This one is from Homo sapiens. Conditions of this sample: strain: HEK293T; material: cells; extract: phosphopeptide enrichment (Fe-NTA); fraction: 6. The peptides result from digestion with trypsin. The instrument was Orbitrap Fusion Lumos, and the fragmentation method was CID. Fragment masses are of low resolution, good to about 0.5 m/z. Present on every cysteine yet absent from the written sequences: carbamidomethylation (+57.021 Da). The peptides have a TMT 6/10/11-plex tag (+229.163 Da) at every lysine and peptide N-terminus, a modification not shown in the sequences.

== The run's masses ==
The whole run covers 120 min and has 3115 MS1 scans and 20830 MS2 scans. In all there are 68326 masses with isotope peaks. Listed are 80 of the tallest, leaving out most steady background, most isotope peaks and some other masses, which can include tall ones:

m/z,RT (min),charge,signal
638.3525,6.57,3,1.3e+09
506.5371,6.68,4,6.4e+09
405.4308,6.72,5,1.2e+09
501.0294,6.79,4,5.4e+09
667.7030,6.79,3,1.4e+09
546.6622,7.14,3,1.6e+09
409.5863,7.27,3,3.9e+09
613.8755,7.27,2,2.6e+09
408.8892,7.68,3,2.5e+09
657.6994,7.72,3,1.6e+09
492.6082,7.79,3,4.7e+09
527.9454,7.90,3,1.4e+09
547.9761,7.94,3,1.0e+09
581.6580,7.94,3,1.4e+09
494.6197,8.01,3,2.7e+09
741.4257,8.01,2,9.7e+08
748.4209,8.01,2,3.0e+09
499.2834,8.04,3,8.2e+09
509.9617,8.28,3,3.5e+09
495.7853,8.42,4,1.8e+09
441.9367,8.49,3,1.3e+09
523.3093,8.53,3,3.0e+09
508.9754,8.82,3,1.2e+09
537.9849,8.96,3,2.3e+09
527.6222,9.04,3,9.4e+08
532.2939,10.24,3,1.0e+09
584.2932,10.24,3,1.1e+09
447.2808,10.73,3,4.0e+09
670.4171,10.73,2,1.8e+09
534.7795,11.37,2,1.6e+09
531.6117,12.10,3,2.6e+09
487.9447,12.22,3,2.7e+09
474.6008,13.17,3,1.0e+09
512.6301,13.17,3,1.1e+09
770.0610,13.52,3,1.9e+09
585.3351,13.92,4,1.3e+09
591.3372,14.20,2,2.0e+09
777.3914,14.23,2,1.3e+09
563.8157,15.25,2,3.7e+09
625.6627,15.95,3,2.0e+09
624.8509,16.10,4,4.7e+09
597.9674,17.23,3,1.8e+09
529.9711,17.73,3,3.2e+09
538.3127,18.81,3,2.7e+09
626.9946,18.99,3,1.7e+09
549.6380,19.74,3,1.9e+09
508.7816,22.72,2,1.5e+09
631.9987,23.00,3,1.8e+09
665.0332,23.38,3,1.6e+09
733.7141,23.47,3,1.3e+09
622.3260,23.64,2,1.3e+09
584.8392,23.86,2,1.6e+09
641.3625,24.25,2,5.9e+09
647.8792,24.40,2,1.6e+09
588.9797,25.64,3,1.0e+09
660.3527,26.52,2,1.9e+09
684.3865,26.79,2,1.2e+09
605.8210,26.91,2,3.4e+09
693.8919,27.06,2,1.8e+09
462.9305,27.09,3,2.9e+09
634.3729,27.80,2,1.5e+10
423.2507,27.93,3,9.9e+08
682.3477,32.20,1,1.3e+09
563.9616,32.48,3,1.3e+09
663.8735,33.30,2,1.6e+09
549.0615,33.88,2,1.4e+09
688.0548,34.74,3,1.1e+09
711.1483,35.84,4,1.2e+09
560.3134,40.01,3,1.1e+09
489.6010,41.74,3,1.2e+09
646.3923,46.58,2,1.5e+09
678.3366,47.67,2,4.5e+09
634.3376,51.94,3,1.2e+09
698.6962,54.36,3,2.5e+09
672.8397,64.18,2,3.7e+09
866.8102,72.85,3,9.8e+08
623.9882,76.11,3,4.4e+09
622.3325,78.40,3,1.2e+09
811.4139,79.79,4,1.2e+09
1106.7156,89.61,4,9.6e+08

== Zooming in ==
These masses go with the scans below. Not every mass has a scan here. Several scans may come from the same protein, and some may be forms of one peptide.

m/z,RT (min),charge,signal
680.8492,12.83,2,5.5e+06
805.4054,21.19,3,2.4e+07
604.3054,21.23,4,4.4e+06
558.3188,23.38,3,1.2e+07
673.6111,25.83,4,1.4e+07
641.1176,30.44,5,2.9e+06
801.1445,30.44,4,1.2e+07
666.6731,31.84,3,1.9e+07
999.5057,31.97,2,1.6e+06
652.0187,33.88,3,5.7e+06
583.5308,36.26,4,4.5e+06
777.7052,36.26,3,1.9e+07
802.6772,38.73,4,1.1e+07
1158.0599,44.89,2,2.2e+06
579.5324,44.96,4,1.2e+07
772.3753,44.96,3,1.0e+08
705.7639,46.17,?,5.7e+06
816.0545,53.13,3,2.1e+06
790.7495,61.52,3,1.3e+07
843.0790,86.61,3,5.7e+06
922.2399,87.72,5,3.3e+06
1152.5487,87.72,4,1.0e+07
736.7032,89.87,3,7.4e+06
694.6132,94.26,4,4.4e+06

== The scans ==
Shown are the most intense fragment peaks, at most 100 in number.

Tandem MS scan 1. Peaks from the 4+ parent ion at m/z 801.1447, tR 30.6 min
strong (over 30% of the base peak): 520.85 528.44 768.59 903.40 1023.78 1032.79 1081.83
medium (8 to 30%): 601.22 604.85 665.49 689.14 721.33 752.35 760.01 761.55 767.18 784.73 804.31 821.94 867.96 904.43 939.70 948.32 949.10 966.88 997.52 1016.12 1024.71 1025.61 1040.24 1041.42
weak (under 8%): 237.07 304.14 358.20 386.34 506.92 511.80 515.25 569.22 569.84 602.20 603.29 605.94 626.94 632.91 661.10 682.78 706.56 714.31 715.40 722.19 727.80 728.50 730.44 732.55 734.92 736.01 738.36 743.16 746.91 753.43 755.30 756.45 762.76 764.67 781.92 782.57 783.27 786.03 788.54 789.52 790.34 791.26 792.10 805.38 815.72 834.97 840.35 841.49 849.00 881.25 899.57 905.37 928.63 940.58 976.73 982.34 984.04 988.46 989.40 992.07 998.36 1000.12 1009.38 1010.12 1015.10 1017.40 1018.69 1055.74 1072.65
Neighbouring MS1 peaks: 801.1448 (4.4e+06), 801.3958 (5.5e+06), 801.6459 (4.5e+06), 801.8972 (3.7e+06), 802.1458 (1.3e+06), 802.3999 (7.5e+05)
Hits: {"GVESSDVHPAPTVQQMSS[Phospho]PKPAEER": "fairly high", "GVESSDVHPAPTVQQMS[Phospho]SPKPAEER": "very low"}
Positional isomers that this scan does not fully resolve.
Source protein: RNA-binding protein 20 (RBM20, Q5T481)
Annotated peaks for the leading candidate: 304.14 -> y2; 358.20 -> a2; 386.34 -> b2; 515.25 -> b3; 520.85 -> b8^2+; 528.44 -> y7^2+; 601.22 -> y5; 604.85 -> b10^2+; 665.49 -> y15^3+; 689.14 -> b5 or y16^3+; 721.33 -> y17^3+ or y10^2+; 767.18 -> y18^3+; 784.73 -> y11^2+; 804.31 -> b6; 805.38 -> b6 isotope; 903.40 -> b7; 904.43 -> b7 isotope; 949.10 -> y14^2+; 997.52 -> y15^2+; 1032.79 -> y16^2+ or y17-H3PO4^2+; 1040.24 -> b8; 1081.83 -> y17^2+

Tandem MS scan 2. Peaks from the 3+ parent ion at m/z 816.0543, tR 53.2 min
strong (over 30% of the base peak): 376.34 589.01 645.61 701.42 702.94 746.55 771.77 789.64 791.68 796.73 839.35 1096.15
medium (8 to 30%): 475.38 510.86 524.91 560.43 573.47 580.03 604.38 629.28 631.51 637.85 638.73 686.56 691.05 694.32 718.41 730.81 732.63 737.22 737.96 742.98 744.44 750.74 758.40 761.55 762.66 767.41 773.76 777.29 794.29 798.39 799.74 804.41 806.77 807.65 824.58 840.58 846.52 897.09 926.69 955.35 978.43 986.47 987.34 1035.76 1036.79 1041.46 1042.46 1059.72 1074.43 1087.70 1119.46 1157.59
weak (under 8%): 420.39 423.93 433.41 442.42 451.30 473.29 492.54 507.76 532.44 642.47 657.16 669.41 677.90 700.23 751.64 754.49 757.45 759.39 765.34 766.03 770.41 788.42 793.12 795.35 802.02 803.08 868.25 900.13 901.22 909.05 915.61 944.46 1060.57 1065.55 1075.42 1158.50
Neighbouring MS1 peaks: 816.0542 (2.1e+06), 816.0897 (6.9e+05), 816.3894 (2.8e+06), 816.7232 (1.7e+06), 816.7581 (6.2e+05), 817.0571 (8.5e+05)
Hits: {"MMHGGTGFAGIDSSS[Phospho]PEVK": "medium", "MMHGGTGFAGIDSS[Phospho]SPEVK": "very low"}
Positional isomers that this scan does not fully resolve.
Source protein: Poly(rC)-binding protein 1 (PCBP1, Q15365)
Annotated peaks for the leading candidate: 376.34 -> y1; 475.38 -> y2; 524.91 -> b8^2+; 560.43 -> b9^2+; 589.01 -> b10^2+; 604.38 -> y3; 629.28 -> b3; 645.61 -> b11^2+; 701.42 -> y4; 702.94 -> b12^2+; 746.55 -> b13^2+; 770.41 -> y5-H3PO4; 773.76 -> y12^2+; 789.64 -> b14^2+; 802.02 -> y13^2+; 824.58 -> b15-H3PO4^2+; 944.46 -> y7-H3PO4; 955.35 -> y6; 986.47 -> b17^2+; 1042.46 -> y7; 1119.46 -> b9; 1157.59 -> y8

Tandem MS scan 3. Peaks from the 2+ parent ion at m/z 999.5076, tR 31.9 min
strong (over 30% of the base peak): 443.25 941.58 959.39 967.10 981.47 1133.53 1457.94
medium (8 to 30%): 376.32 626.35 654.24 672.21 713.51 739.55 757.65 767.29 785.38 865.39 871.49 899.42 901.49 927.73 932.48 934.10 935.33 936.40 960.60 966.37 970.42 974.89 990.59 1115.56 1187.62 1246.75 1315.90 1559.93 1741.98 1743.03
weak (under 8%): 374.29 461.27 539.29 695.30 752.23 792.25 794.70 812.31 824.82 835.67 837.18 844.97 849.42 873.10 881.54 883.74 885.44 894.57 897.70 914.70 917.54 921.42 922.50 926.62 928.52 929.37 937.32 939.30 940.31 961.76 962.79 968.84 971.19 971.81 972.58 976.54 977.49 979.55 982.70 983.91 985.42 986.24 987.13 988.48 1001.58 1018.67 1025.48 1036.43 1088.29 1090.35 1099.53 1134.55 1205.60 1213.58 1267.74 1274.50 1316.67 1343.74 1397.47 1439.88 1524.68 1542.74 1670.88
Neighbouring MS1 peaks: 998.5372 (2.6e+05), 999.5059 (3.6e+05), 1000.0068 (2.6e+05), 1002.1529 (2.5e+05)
Hits: {"SGS[Phospho]PNLPHSVSSYK": "high"}
Source protein: RNA-binding protein 20 (RBM20, Q5T481)
Annotated peaks: 374.29 -> b2; 376.32 -> y1; 443.25 -> b3-H3PO4; 539.29 -> y2; 626.35 -> y3; 654.24 -> b5-H3PO4; 695.30 -> y4-H2O; 713.51 -> y4; 752.23 -> b5; 767.29 -> b6-H3PO4; 865.39 -> b6; 881.54 -> y6-H2O; 899.42 -> y6; 990.59 -> parent-H2O^2+; 1001.58 -> b8-H3PO4; 1018.67 -> y7-H2O; 1036.43 -> y7; 1099.53 -> b8; 1115.56 -> y8-H2O; 1133.53 -> y8; 1134.55 -> y8 isotope; 1187.62 -> b10-H3PO4; 1246.75 -> y9; 1274.50 -> b11-H3PO4; 1343.74 -> y10-NH3; 1439.88 -> y11-H2O; 1457.94 -> y11; 1524.68 -> b13-H3PO4

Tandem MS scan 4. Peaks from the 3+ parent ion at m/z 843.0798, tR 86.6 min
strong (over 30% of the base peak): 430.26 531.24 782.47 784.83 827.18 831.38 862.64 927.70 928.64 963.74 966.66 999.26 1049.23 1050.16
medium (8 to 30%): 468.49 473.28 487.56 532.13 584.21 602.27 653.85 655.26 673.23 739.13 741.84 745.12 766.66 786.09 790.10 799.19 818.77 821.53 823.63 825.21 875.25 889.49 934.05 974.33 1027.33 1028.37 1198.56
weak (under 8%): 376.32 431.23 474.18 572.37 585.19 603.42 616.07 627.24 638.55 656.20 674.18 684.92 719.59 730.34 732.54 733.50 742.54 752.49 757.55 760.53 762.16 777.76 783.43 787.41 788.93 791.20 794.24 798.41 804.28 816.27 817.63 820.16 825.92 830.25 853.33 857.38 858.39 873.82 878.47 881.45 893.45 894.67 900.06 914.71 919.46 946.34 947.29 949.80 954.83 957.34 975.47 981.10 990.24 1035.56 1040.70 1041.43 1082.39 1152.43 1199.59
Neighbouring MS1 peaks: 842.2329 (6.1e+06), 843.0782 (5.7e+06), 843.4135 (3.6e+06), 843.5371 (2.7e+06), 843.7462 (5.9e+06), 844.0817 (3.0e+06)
Hits: {"TDTS[Phospho]PVLETAGTVAAMAATPSAR": "medium", "T[Phospho]DTSPVLETAGTVAAMAATPSAR": "very low", "TDT[Phospho]SPVLETAGTVAAMAATPSAR": "very low", "TDTSPVLET[Phospho]AGTVAAMAATPSAR": "very low"}
Positional isomers that this scan does not fully resolve.
Source protein: Pseudouridylate synthase TRUB1 (TRUB1, Q8WWH5)
Annotated peaks for the leading candidate: 430.26 -> y4; 431.23 -> y4 isotope; 531.24 -> y5; 532.13 -> y5 isotope; 584.21 -> y6-H2O; 585.19 -> y6-H2O isotope; 602.27 -> y6 or y13^2+; 655.26 -> y7-H2O; 656.20 -> y7-H2O isotope; 673.23 -> y7; 674.18 -> y7 isotope; 741.84 -> b12^2+; 782.47 -> b13-H2O^2+; 804.28 -> y8; 827.18 -> b14^2+; 862.64 -> b15^2+; 875.25 -> y9; 927.70 -> b16^2+; 946.34 -> y10; 963.74 -> b17^2+; 999.26 -> b18^2+; 1049.23 -> b20-H3PO4^2+ or b19^2+; 1152.43 -> b8

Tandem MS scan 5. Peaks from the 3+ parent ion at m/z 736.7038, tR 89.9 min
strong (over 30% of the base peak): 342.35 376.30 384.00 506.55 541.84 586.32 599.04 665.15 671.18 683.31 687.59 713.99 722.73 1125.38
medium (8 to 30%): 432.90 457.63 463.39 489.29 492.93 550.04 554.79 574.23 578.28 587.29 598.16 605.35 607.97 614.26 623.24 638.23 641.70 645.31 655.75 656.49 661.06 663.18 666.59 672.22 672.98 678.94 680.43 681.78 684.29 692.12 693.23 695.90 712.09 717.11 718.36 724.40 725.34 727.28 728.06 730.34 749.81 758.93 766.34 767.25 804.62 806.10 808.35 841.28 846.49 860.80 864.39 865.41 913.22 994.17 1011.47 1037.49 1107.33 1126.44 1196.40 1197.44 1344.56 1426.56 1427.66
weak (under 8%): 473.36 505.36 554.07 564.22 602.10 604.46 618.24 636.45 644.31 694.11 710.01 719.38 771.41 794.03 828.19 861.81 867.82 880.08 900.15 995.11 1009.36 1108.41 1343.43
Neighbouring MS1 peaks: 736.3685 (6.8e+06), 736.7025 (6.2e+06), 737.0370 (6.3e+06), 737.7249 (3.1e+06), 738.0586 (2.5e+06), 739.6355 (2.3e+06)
Hits: {"CALSS[Phospho]PSLAFT[Phospho]PPIK selected as M+1": "fairly high", "CALS[Phospho]SPSLAFT[Phospho]PPIK selected as M+1": "very low"}
Positional isomers that this scan does not fully resolve.
Source protein: Nucleoporin NUP35 (NUP35, Q8NFH5)
Annotated peaks for the leading candidate: 342.35 -> y4^2+; 376.30 -> y1; 432.90 -> y5^2+; 457.63 -> b7-H3PO4^2+; 489.29 -> y2; 492.93 -> y7-H3PO4^2+; 506.55 -> b7^2+; 541.84 -> y7^2+; 574.23 -> b3; 586.32 -> y3; 587.29 -> y3 isotope; 598.16 -> y8^2+; 599.04 -> b9^2+; 623.24 -> b10-H3PO4^2+; 683.31 -> y4; 684.29 -> y4 isotope; 713.99 -> b11-H3PO4^2+; 766.34 -> y5-H3PO4; 828.19 -> b5; 864.39 -> y5; 865.41 -> y5 isotope; 867.82 -> b14-H3PO4^2+; 1011.47 -> y6; 1125.38 -> b8; 1126.44 -> b8 isotope; 1196.40 -> b9; 1197.44 -> b9 isotope; 1343.43 -> b10; 1426.56 -> b11-H3PO4; 1427.66 -> b11-H3PO4 isotope

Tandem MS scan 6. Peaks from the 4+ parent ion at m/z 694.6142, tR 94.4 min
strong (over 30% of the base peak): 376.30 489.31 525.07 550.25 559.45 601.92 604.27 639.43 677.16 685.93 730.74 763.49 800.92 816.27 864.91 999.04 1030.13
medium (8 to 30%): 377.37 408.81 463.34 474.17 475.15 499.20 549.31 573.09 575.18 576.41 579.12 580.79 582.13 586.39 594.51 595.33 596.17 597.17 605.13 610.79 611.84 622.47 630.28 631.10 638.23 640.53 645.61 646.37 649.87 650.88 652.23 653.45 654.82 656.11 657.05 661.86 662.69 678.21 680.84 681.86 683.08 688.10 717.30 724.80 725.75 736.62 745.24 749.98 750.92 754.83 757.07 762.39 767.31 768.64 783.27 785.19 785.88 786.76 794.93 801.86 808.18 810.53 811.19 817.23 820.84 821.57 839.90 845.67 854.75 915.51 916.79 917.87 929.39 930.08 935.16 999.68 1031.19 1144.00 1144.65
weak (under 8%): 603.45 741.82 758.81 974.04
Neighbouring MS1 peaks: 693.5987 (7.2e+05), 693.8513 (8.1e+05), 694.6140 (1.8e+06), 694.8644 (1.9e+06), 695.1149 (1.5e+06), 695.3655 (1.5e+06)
Hits: {"ESELQMTSAAS[Phospho]PHPGLLLDLK": "medium", "ESELQMTS[Phospho]AASPHPGLLLDLK": "very low", "ESELQMT[Phospho]SAASPHPGLLLDLK": "very low"}
Positional isomers that this scan does not fully resolve.
Source protein: Zinc finger protein 106 (ZNF106, Q9H2Y7)
Annotated peaks for the leading candidate: 376.30 -> y1; 377.37 -> y1 isotope; 489.31 -> y2; 575.18 -> b3; 604.27 -> y3; 605.13 -> y3 isotope; 639.43 -> b10^2+; 717.30 -> y4; 741.82 -> y11-NH3^2+; 749.98 -> y11^2+; 816.27 -> b5; 817.23 -> b5 isotope; 864.91 -> y14^2+; 1030.13 -> b17^2+; 1144.00 -> b19^2+

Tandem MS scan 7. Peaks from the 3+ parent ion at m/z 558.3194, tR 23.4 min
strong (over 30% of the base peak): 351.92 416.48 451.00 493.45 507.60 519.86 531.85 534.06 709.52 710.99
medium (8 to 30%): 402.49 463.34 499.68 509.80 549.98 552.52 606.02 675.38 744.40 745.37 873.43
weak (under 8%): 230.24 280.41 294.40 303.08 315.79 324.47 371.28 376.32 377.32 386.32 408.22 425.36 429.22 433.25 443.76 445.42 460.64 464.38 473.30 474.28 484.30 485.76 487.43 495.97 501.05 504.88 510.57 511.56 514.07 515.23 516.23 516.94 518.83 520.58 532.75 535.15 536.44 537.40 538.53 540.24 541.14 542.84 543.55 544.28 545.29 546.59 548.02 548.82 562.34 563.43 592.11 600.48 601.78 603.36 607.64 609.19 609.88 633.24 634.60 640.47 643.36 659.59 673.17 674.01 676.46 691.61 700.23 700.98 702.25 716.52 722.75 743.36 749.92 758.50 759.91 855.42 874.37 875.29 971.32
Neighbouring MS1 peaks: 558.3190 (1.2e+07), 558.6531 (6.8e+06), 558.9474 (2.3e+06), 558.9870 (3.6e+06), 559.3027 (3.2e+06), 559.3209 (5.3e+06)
Hits: {"KDES[Phospho]LVSK": "high"}
Source protein: Nucleoporin NUP35 (NUP35, Q8NFH5)
Annotated peaks: 351.92 -> b2^2+; 376.32 -> y1; 416.48 -> b3^2+; 451.00 -> b4-H3PO4^2+; 463.34 -> y2; 464.38 -> y2 isotope; 499.68 -> b4^2+; 507.60 -> b5-H3PO4^2+; 552.52 -> parent-H2O^3+; 562.34 -> y3; 600.48 -> b7-H3PO4^2+; 606.02 -> b6^2+; 675.38 -> y4; 676.46 -> y4 isotope; 744.40 -> y5-H3PO4; 745.37 -> y5-H3PO4 isotope; 873.43 -> y6-H3PO4; 874.37 -> y6-H3PO4 isotope

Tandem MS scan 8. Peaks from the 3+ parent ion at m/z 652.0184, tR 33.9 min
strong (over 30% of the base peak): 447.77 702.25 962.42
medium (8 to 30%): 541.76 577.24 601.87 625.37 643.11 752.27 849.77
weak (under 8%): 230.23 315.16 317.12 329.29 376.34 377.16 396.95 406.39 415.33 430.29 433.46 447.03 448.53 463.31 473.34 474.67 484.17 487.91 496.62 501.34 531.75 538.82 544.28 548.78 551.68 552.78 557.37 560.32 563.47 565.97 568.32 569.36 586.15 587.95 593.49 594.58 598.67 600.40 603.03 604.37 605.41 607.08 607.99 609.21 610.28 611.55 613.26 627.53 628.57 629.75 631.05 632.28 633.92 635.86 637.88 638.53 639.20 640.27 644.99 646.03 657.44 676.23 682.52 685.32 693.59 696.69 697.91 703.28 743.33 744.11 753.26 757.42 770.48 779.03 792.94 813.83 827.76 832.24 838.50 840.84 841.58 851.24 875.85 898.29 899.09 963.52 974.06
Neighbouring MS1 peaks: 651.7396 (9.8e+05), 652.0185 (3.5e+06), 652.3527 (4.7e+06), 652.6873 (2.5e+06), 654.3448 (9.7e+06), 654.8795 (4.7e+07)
Hits: {"SLARPGT[Phospho]PLPSPQAPR": "high"}
Source protein: T-box transcription factor TBX18 (TBX18, O95935)
Annotated peaks: 447.77 -> b7-H3PO4^2+; 501.34 -> b3; 552.78 -> b9-H3PO4^2+; 568.32 -> y5; 569.36 -> y5 isotope; 601.87 -> b9^2+; 644.99 -> b11-H3PO4^2+; 752.27 -> y7; 753.26 -> y7 isotope; 757.42 -> b13-H3PO4^2+; 792.94 -> b14-H3PO4^2+; 962.42 -> y9; 963.52 -> y9 isotope

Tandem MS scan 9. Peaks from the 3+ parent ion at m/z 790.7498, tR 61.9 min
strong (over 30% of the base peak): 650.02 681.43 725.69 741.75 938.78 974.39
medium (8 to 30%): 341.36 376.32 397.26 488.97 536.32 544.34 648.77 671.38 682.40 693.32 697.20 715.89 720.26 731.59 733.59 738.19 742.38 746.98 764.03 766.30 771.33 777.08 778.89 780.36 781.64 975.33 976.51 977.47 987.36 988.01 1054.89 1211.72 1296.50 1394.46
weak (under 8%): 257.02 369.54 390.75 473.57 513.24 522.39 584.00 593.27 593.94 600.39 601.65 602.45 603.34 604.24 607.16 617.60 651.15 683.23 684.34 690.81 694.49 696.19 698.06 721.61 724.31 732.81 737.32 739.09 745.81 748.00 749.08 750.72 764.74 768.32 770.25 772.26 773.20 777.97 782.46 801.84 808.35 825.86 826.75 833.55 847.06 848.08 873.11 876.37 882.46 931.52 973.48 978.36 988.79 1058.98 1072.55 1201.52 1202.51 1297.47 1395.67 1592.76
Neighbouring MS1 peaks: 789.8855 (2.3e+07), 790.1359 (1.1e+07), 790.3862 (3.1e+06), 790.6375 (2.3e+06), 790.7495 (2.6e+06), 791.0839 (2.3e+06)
Hits: {"S[Phospho]PLLAGGS[Phospho]PPQPVVPAHK": "high"}
Source protein: Nucleoporin NUP35 (NUP35, Q8NFH5)
Annotated peaks: 341.36 -> y4^2+; 376.32 -> y1; 397.26 -> b1; 488.97 -> y7^2+; 513.24 -> y2; 536.32 -> b9-H3PO4^2+; 607.16 -> b3; 648.77 -> b11-H3PO4^2+; 650.02 -> y10^2+; 681.43 -> y4; 682.40 -> y4 isotope; 684.34 -> y11-H3PO4^2+; 693.32 -> b5-H3PO4; 720.26 -> b4; 733.59 -> y11^2+; 741.75 -> y13-H3PO4^2+; 777.08 -> y14-H3PO4^2+; 780.36 -> y5; 825.86 -> y14^2+; 833.55 -> y15-H3PO4^2+; 882.46 -> y15^2+; 938.78 -> y16^2+ or y17-H3PO4^2+; 974.39 -> b8-H3PO4; 975.33 -> b8-H3PO4 isotope; 976.51 -> y7; 977.47 -> y7 isotope; 988.01 -> y17^2+; 1072.55 -> b8; 1296.50 -> b11-H3PO4; 1297.47 -> b11-H3PO4 isotope; 1394.46 -> b11

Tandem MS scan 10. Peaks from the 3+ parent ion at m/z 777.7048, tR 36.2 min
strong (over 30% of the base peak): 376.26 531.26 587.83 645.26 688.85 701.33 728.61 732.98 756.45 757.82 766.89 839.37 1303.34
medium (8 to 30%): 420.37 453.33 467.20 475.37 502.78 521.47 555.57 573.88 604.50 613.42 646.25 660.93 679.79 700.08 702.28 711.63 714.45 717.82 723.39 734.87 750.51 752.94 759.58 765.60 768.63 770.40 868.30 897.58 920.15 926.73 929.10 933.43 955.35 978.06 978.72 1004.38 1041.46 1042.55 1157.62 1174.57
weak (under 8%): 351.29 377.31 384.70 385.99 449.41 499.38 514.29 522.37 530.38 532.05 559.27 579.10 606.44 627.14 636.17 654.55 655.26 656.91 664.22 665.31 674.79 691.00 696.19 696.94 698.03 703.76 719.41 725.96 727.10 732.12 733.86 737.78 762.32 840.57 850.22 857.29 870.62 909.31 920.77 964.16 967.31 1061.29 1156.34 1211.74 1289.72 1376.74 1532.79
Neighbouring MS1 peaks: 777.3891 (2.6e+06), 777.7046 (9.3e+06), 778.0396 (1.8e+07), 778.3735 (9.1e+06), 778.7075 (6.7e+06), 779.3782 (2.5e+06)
Hits: {"M[Oxidation]HGGTGFAGIDSSS[Phospho]PEVK": "fairly high"}
Source protein: Poly(rC)-binding protein 1 (PCBP1, Q15365)
Annotated peaks: 351.29 -> y4^2+; 376.26 -> y1; 385.99 -> y5-H3PO4^2+; 467.20 -> b7^2+; 475.37 -> y2; 502.78 -> b8^2+; 514.29 -> b2; 530.38 -> y8-H3PO4^2+; 531.26 -> b9^2+; 587.83 -> b10^2+; 604.50 -> y3; 645.26 -> b11^2+; 679.79 -> b12-H2O^2+; 688.85 -> b12^2+; 700.08 -> y11^2+; 701.33 -> y4; 702.28 -> y4 isotope; 723.39 -> b13-H2O^2+; 752.94 -> y13-H3PO4^2+; 766.89 -> b14-H3PO4^2+; 770.40 -> y5-H3PO4; 868.30 -> y5; 920.15 -> b16-H2O^2+; 929.10 -> b16^2+ or y17-H3PO4^2+; 933.43 -> b7; 955.35 -> y6; 978.06 -> y17^2+; 978.72 -> b17^2+; 1004.38 -> b8; 1042.55 -> y7; 1157.62 -> y8; 1174.57 -> b10; 1289.72 -> b11; 1376.74 -> b12; 1532.79 -> b14-H3PO4

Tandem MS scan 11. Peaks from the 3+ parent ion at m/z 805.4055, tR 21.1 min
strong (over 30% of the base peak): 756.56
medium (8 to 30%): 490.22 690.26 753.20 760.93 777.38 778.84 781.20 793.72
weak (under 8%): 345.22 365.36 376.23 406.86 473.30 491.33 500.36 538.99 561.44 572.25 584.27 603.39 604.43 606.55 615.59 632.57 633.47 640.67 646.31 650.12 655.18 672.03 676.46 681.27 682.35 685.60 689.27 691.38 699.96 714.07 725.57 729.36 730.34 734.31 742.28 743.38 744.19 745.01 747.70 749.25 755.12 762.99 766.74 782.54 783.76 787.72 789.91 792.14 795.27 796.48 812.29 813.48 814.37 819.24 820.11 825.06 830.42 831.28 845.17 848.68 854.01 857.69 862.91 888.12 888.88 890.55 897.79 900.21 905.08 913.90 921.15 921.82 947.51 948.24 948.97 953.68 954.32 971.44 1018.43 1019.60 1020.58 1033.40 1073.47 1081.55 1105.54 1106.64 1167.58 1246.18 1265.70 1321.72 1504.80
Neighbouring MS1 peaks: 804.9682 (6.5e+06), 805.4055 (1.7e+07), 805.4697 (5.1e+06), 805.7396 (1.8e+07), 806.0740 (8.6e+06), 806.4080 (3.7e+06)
Hits: {"NRENS[Phospho]PSSQSAGLSSINK": "fairly high"}
Source protein: Zinc finger protein 106 (ZNF106, Q9H2Y7)
Annotated peaks: 376.23 -> y1; 406.86 -> b5-H3PO4^2+; 490.22 -> y2; 491.33 -> y2 isotope; 603.39 -> y3; 604.43 -> y3 isotope; 650.12 -> b10-H3PO4^2+; 690.26 -> y4; 691.38 -> y4 isotope; 714.07 -> b12-H3PO4^2+; 734.31 -> b11^2+; 753.20 -> y13^2+; 762.99 -> b12^2+; 777.38 -> y5; 812.29 -> b5-H3PO4; 857.69 -> b15-H3PO4^2+; 890.55 -> y6; 947.51 -> y7; 1018.43 -> y8; 1019.60 -> y8 isotope; 1105.54 -> y9; 1106.64 -> y9 isotope

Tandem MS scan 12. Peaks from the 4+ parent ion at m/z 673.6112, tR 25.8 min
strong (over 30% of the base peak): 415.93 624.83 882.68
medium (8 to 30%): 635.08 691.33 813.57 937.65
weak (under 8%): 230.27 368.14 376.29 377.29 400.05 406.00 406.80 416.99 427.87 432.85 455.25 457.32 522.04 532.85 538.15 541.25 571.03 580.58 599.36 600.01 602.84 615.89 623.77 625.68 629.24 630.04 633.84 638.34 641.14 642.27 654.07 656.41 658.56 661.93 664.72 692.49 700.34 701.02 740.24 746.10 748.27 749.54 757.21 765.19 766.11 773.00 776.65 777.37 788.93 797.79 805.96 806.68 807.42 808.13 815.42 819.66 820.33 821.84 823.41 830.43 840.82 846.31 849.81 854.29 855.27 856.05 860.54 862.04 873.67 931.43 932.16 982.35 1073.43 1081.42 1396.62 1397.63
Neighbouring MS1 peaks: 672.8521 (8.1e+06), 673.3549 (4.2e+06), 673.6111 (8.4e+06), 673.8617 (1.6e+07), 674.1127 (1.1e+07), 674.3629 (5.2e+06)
Hits: {"ASTSDYQVISDRQT[Phospho]PKK": "high"}
Source protein: Nucleoporin NUP35 (NUP35, Q8NFH5)
Annotated peaks: 376.29 -> y1; 377.29 -> y1 isotope; 415.93 -> y3^2+; 635.08 -> y12-H3PO4^3+; 691.33 -> b5; 692.49 -> b5 isotope; 757.21 -> y9-H3PO4^2+; 805.96 -> y9^2+; 813.57 -> y3-NH3; 840.82 -> b13^2+; 882.68 -> b14-H3PO4^2+; 982.35 -> b7; 1396.62 -> b11; 1397.63 -> b11 isotope

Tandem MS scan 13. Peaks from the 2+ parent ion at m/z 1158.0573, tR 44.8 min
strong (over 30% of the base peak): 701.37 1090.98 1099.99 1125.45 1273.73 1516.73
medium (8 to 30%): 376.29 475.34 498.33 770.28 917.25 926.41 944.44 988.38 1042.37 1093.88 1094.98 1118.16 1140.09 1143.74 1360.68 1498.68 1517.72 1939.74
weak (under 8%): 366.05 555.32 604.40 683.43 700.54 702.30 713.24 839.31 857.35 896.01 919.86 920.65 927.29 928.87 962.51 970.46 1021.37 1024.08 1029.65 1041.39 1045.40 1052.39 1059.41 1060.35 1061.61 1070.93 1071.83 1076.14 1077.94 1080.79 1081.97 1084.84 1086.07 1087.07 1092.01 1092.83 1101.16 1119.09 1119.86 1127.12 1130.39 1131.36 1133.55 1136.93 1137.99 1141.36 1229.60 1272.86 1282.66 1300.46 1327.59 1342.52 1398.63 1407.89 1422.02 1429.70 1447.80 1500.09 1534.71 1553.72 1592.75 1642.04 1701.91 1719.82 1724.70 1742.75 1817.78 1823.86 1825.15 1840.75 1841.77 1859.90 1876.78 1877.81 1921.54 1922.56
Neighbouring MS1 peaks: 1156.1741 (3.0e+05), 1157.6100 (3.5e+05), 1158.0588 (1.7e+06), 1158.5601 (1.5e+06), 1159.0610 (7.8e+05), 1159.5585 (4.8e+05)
Against scan 10, the neutral mass is about 15.99 Da lighter. Recurring here: that scan's y1, y2, y3, y4 and y7. Shifted by that mass: scan 10's b2 to 498.33, b7 to 917.25, b8 to 988.38, b11 to 1273.73, b12 to 1360.68.
Hits: {"MHGGTGFAGIDSSS[Phospho]PEVK": "fairly high", "MHGGTGFAGIDSS[Phospho]SPEVK": "very low"}
Positional isomers that this scan does not fully resolve.
Source protein: Poly(rC)-binding protein 1 (PCBP1, Q15365)
Annotated peaks for the leading candidate: 376.29 -> y1; 475.34 -> y2; 498.33 -> b2; 555.32 -> b3; 604.40 -> y3; 683.43 -> y4-H2O; 701.37 -> y4; 702.30 -> y4 isotope; 713.24 -> b5; 770.28 -> b6; 857.35 -> y6-H3PO4; 917.25 -> b7; 944.44 -> y7-H3PO4; 988.38 -> b8; 1042.37 -> y7; 1045.40 -> b9; 1059.41 -> y8-H3PO4; 1060.35 -> y8-H3PO4 isotope; 1229.60 -> y10-H3PO4; 1273.73 -> b11; 1327.59 -> y10; 1342.52 -> b12-H2O; 1360.68 -> b12; 1398.63 -> y11; 1429.70 -> b13-H2O; 1516.73 -> b14-H3PO4; 1517.72 -> b14-H3PO4 isotope; 1719.82 -> y16-H3PO4; 1817.78 -> y16; 1840.75 -> b16; 1939.74 -> b17

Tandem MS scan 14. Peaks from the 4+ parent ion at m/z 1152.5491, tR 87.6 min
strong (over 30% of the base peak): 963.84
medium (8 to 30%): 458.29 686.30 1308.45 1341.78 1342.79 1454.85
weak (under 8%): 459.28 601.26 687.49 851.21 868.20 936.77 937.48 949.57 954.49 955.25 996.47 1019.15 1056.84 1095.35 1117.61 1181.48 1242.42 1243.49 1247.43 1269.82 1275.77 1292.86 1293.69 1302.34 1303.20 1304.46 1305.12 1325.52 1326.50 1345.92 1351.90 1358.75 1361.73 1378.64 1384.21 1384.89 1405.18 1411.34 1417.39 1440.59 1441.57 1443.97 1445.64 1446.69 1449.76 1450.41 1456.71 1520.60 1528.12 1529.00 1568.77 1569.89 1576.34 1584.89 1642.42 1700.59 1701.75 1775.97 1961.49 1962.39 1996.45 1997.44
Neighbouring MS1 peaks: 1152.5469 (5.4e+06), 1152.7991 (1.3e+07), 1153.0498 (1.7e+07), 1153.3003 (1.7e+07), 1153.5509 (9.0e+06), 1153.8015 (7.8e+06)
Hits: {"QNEPGLQTEDVQKPPLQMDNSVFLDDDS[Phospho]NQPMPVSR": "fairly high"}
Source protein: UPF0688 protein C1orf174 (C1orf174, Q8IYL3)
Annotated peaks: 458.29 -> y4; 459.28 -> y4 isotope; 601.26 -> b3; 686.30 -> y6; 687.49 -> y6 isotope; 963.84 -> b13^2+; 1181.48 -> b17^2+; 1308.45 -> y11-NH3; 1341.78 -> y23^2+ or b10; 1405.18 -> b21^2+; 1417.39 -> y35^3+; 1528.12 -> b23^2+; 1700.59 -> y14

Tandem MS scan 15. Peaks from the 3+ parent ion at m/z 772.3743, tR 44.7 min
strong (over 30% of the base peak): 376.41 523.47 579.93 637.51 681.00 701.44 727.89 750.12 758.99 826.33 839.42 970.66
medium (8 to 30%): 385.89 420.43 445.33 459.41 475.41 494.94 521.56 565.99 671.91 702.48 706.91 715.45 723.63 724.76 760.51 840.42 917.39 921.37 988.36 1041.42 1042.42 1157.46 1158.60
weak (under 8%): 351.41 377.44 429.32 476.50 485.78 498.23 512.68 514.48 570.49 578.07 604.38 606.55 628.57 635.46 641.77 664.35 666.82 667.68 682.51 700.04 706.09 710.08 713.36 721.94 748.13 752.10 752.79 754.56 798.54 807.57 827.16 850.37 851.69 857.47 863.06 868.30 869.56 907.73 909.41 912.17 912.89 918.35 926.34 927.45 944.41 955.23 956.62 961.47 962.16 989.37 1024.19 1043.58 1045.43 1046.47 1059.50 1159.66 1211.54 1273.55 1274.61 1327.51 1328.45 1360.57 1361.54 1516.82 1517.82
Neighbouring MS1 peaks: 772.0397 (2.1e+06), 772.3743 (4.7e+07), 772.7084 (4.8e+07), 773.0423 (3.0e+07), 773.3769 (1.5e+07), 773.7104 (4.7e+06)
The same neutral mass as scan 13, in a different charge state and at about the same time. Recurring here: that scan's b11, b12, y1, y2, y3, y4, y7 and y10.
Hits: {"MHGGTGFAGIDSSS[Phospho]PEVK": "fairly high"}
Source protein: Poly(rC)-binding protein 1 (PCBP1, Q15365)
Annotated peaks: 376.41 -> y1; 377.44 -> y1 isotope; 385.89 -> b6^2+ or y5-H3PO4^2+; 429.32 -> y6-H3PO4^2+; 459.41 -> b7^2+; 475.41 -> y2; 476.50 -> y2 isotope; 494.94 -> b8^2+; 498.23 -> b2; 523.47 -> b9^2+; 579.93 -> b10^2+; 604.38 -> y3; 637.51 -> b11^2+; 664.35 -> y10^2+; 671.91 -> b12-H2O^2+; 681.00 -> b12^2+; 700.04 -> y11^2+; 701.44 -> y4; 702.48 -> y4 isotope; 713.36 -> b5; 715.45 -> b13-H2O^2+; 758.99 -> b14-H3PO4^2+; 807.57 -> b15-H3PO4^2+; 857.47 -> y6-H3PO4; 868.30 -> y5; 909.41 -> y16^2+; 917.39 -> b7; 918.35 -> b7 isotope; 921.37 -> b17-H3PO4^2+ or b16^2+; 944.41 -> y7-H3PO4; 970.66 -> b17^2+; 988.36 -> b8; 989.37 -> b8 isotope; 1042.42 -> y7; 1043.58 -> y7 isotope; 1045.43 -> b9; 1046.47 -> b9 isotope; 1059.50 -> y8-H3PO4; 1157.46 -> y8; 1158.60 -> b10; 1159.66 -> b10 isotope; 1273.55 -> b11; 1327.51 -> y10; 1328.45 -> y10 isotope; 1360.57 -> b12; 1361.54 -> b12 isotope; 1516.82 -> b14-H3PO4; 1517.82 -> b14-H3PO4 isotope

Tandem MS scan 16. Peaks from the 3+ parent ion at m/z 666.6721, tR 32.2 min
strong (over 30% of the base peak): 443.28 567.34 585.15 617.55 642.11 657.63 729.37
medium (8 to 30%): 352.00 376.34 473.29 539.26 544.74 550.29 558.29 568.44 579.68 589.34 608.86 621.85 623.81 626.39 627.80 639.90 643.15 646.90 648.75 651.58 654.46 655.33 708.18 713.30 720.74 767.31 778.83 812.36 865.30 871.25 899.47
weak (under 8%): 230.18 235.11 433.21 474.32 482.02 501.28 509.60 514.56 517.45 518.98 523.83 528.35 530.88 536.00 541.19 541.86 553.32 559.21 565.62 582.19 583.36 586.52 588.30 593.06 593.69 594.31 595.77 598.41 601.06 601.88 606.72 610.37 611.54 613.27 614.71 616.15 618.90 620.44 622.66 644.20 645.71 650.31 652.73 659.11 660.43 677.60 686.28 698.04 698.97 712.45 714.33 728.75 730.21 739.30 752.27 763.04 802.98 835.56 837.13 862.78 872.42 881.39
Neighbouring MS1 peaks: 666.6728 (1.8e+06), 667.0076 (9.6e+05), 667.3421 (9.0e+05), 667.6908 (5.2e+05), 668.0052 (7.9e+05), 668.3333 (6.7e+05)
The same neutral mass as scan 3, at another charge and at about the same time. The peaks in common include that scan's b5, b6, y1, y2, y3, y4 and y6.
Hits: {"SGS[Phospho]PNLPHSVSSYK": "medium", "S[Phospho]GSPNLPHSVSSYK": "very low"}
Positional isomers that this scan does not fully resolve.
Source protein: RNA-binding protein 20 (RBM20, Q5T481)
Annotated peaks for the leading candidate: 376.34 -> y1; 443.28 -> b3-H3PO4; 501.28 -> b8-H3PO4^2+; 539.26 -> y2; 544.74 -> b9-H3PO4^2+; 550.29 -> b8^2+; 567.34 -> y8^2+; 585.15 -> b9-H2O^2+ or b9-NH3^2+; 623.81 -> y9^2+; 626.39 -> y3; 713.30 -> y4; 714.33 -> y4 isotope; 729.37 -> y11^2+; 752.27 -> b5; 767.31 -> b6-H3PO4; 812.36 -> y5; 865.30 -> b6; 881.39 -> y6-H2O; 899.47 -> y6

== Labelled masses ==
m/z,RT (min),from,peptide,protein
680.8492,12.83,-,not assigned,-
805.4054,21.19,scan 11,NRENS[Phospho]PSSQSAGLSSINK,ZNF106
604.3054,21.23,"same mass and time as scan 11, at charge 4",NRENS[Phospho]PSSQSAGLSSINK,ZNF106
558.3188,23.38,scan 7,KDES[Phospho]LVSK,NUP35
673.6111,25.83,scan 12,ASTSDYQVISDRQT[Phospho]PKK,NUP35
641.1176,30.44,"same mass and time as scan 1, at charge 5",GVESSDVHPAPTVQQMSS[Phospho]PKPAEER (site uncertain),RBM20
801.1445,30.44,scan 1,GVESSDVHPAPTVQQMSS[Phospho]PKPAEER (site uncertain),RBM20
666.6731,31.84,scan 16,SGS[Phospho]PNLPHSVSSYK (site uncertain),RBM20
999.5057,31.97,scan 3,SGS[Phospho]PNLPHSVSSYK,RBM20
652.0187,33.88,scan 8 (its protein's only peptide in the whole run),SLARPGT[Phospho]PLPSPQAPR,TBX18 (rests on one peptide)
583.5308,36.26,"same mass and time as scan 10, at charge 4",M[Oxidation]HGGTGFAGIDSSS[Phospho]PEVK,PCBP1
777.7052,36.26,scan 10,M[Oxidation]HGGTGFAGIDSSS[Phospho]PEVK,PCBP1
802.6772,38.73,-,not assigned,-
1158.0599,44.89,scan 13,MHGGTGFAGIDSSS[Phospho]PEVK (site uncertain),PCBP1
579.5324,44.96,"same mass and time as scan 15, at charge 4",MHGGTGFAGIDSSS[Phospho]PEVK,PCBP1
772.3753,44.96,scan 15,MHGGTGFAGIDSSS[Phospho]PEVK,PCBP1
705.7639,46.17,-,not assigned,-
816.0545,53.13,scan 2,MMHGGTGFAGIDSSS[Phospho]PEVK (site uncertain),PCBP1
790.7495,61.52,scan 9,S[Phospho]PLLAGGS[Phospho]PPQPVVPAHK,NUP35
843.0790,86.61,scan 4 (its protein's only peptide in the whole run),TDTS[Phospho]PVLETAGTVAAMAATPSAR (site uncertain),TRUB1 (rests on one peptide)
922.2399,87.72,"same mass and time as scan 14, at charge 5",QNEPGLQTEDVQKPPLQMDNSVFLDDDS[Phospho]NQPMPVSR,C1orf174
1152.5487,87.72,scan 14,QNEPGLQTEDVQKPPLQMDNSVFLDDDS[Phospho]NQPMPVSR,C1orf174
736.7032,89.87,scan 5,CALSS[Phospho]PSLAFT[Phospho]PPIK selected as M+1 (site uncertain),NUP35
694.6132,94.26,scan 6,ESELQMTSAAS[Phospho]PHPGLLLDLK (site uncertain),ZNF106

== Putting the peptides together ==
- Scans 1, 3 and 16: 2 peptides of RNA-binding protein 20 (RBM20, Q5T481). These scans cover residues 740-753 and 1031-1055 of its 1227 residues.
- Scans 2, 10, 13 and 15: 2 peptides of Poly(rC)-binding protein 1 (PCBP1, Q15365). These scans cover residues 250-268 of its 356 residues.
- Scans 5, 7, 9 and 12: 4 peptides of Nucleoporin NUP35 (NUP35, Q8NFH5). These scans cover residues 66-83, 255-269 and 295-318 of its 326 residues.
- Scans 6 and 11: 2 peptides of Zinc finger protein 106 (ZNF106, Q9H2Y7). These scans cover residues 651-671 and 1275-1292 of its 1883 residues.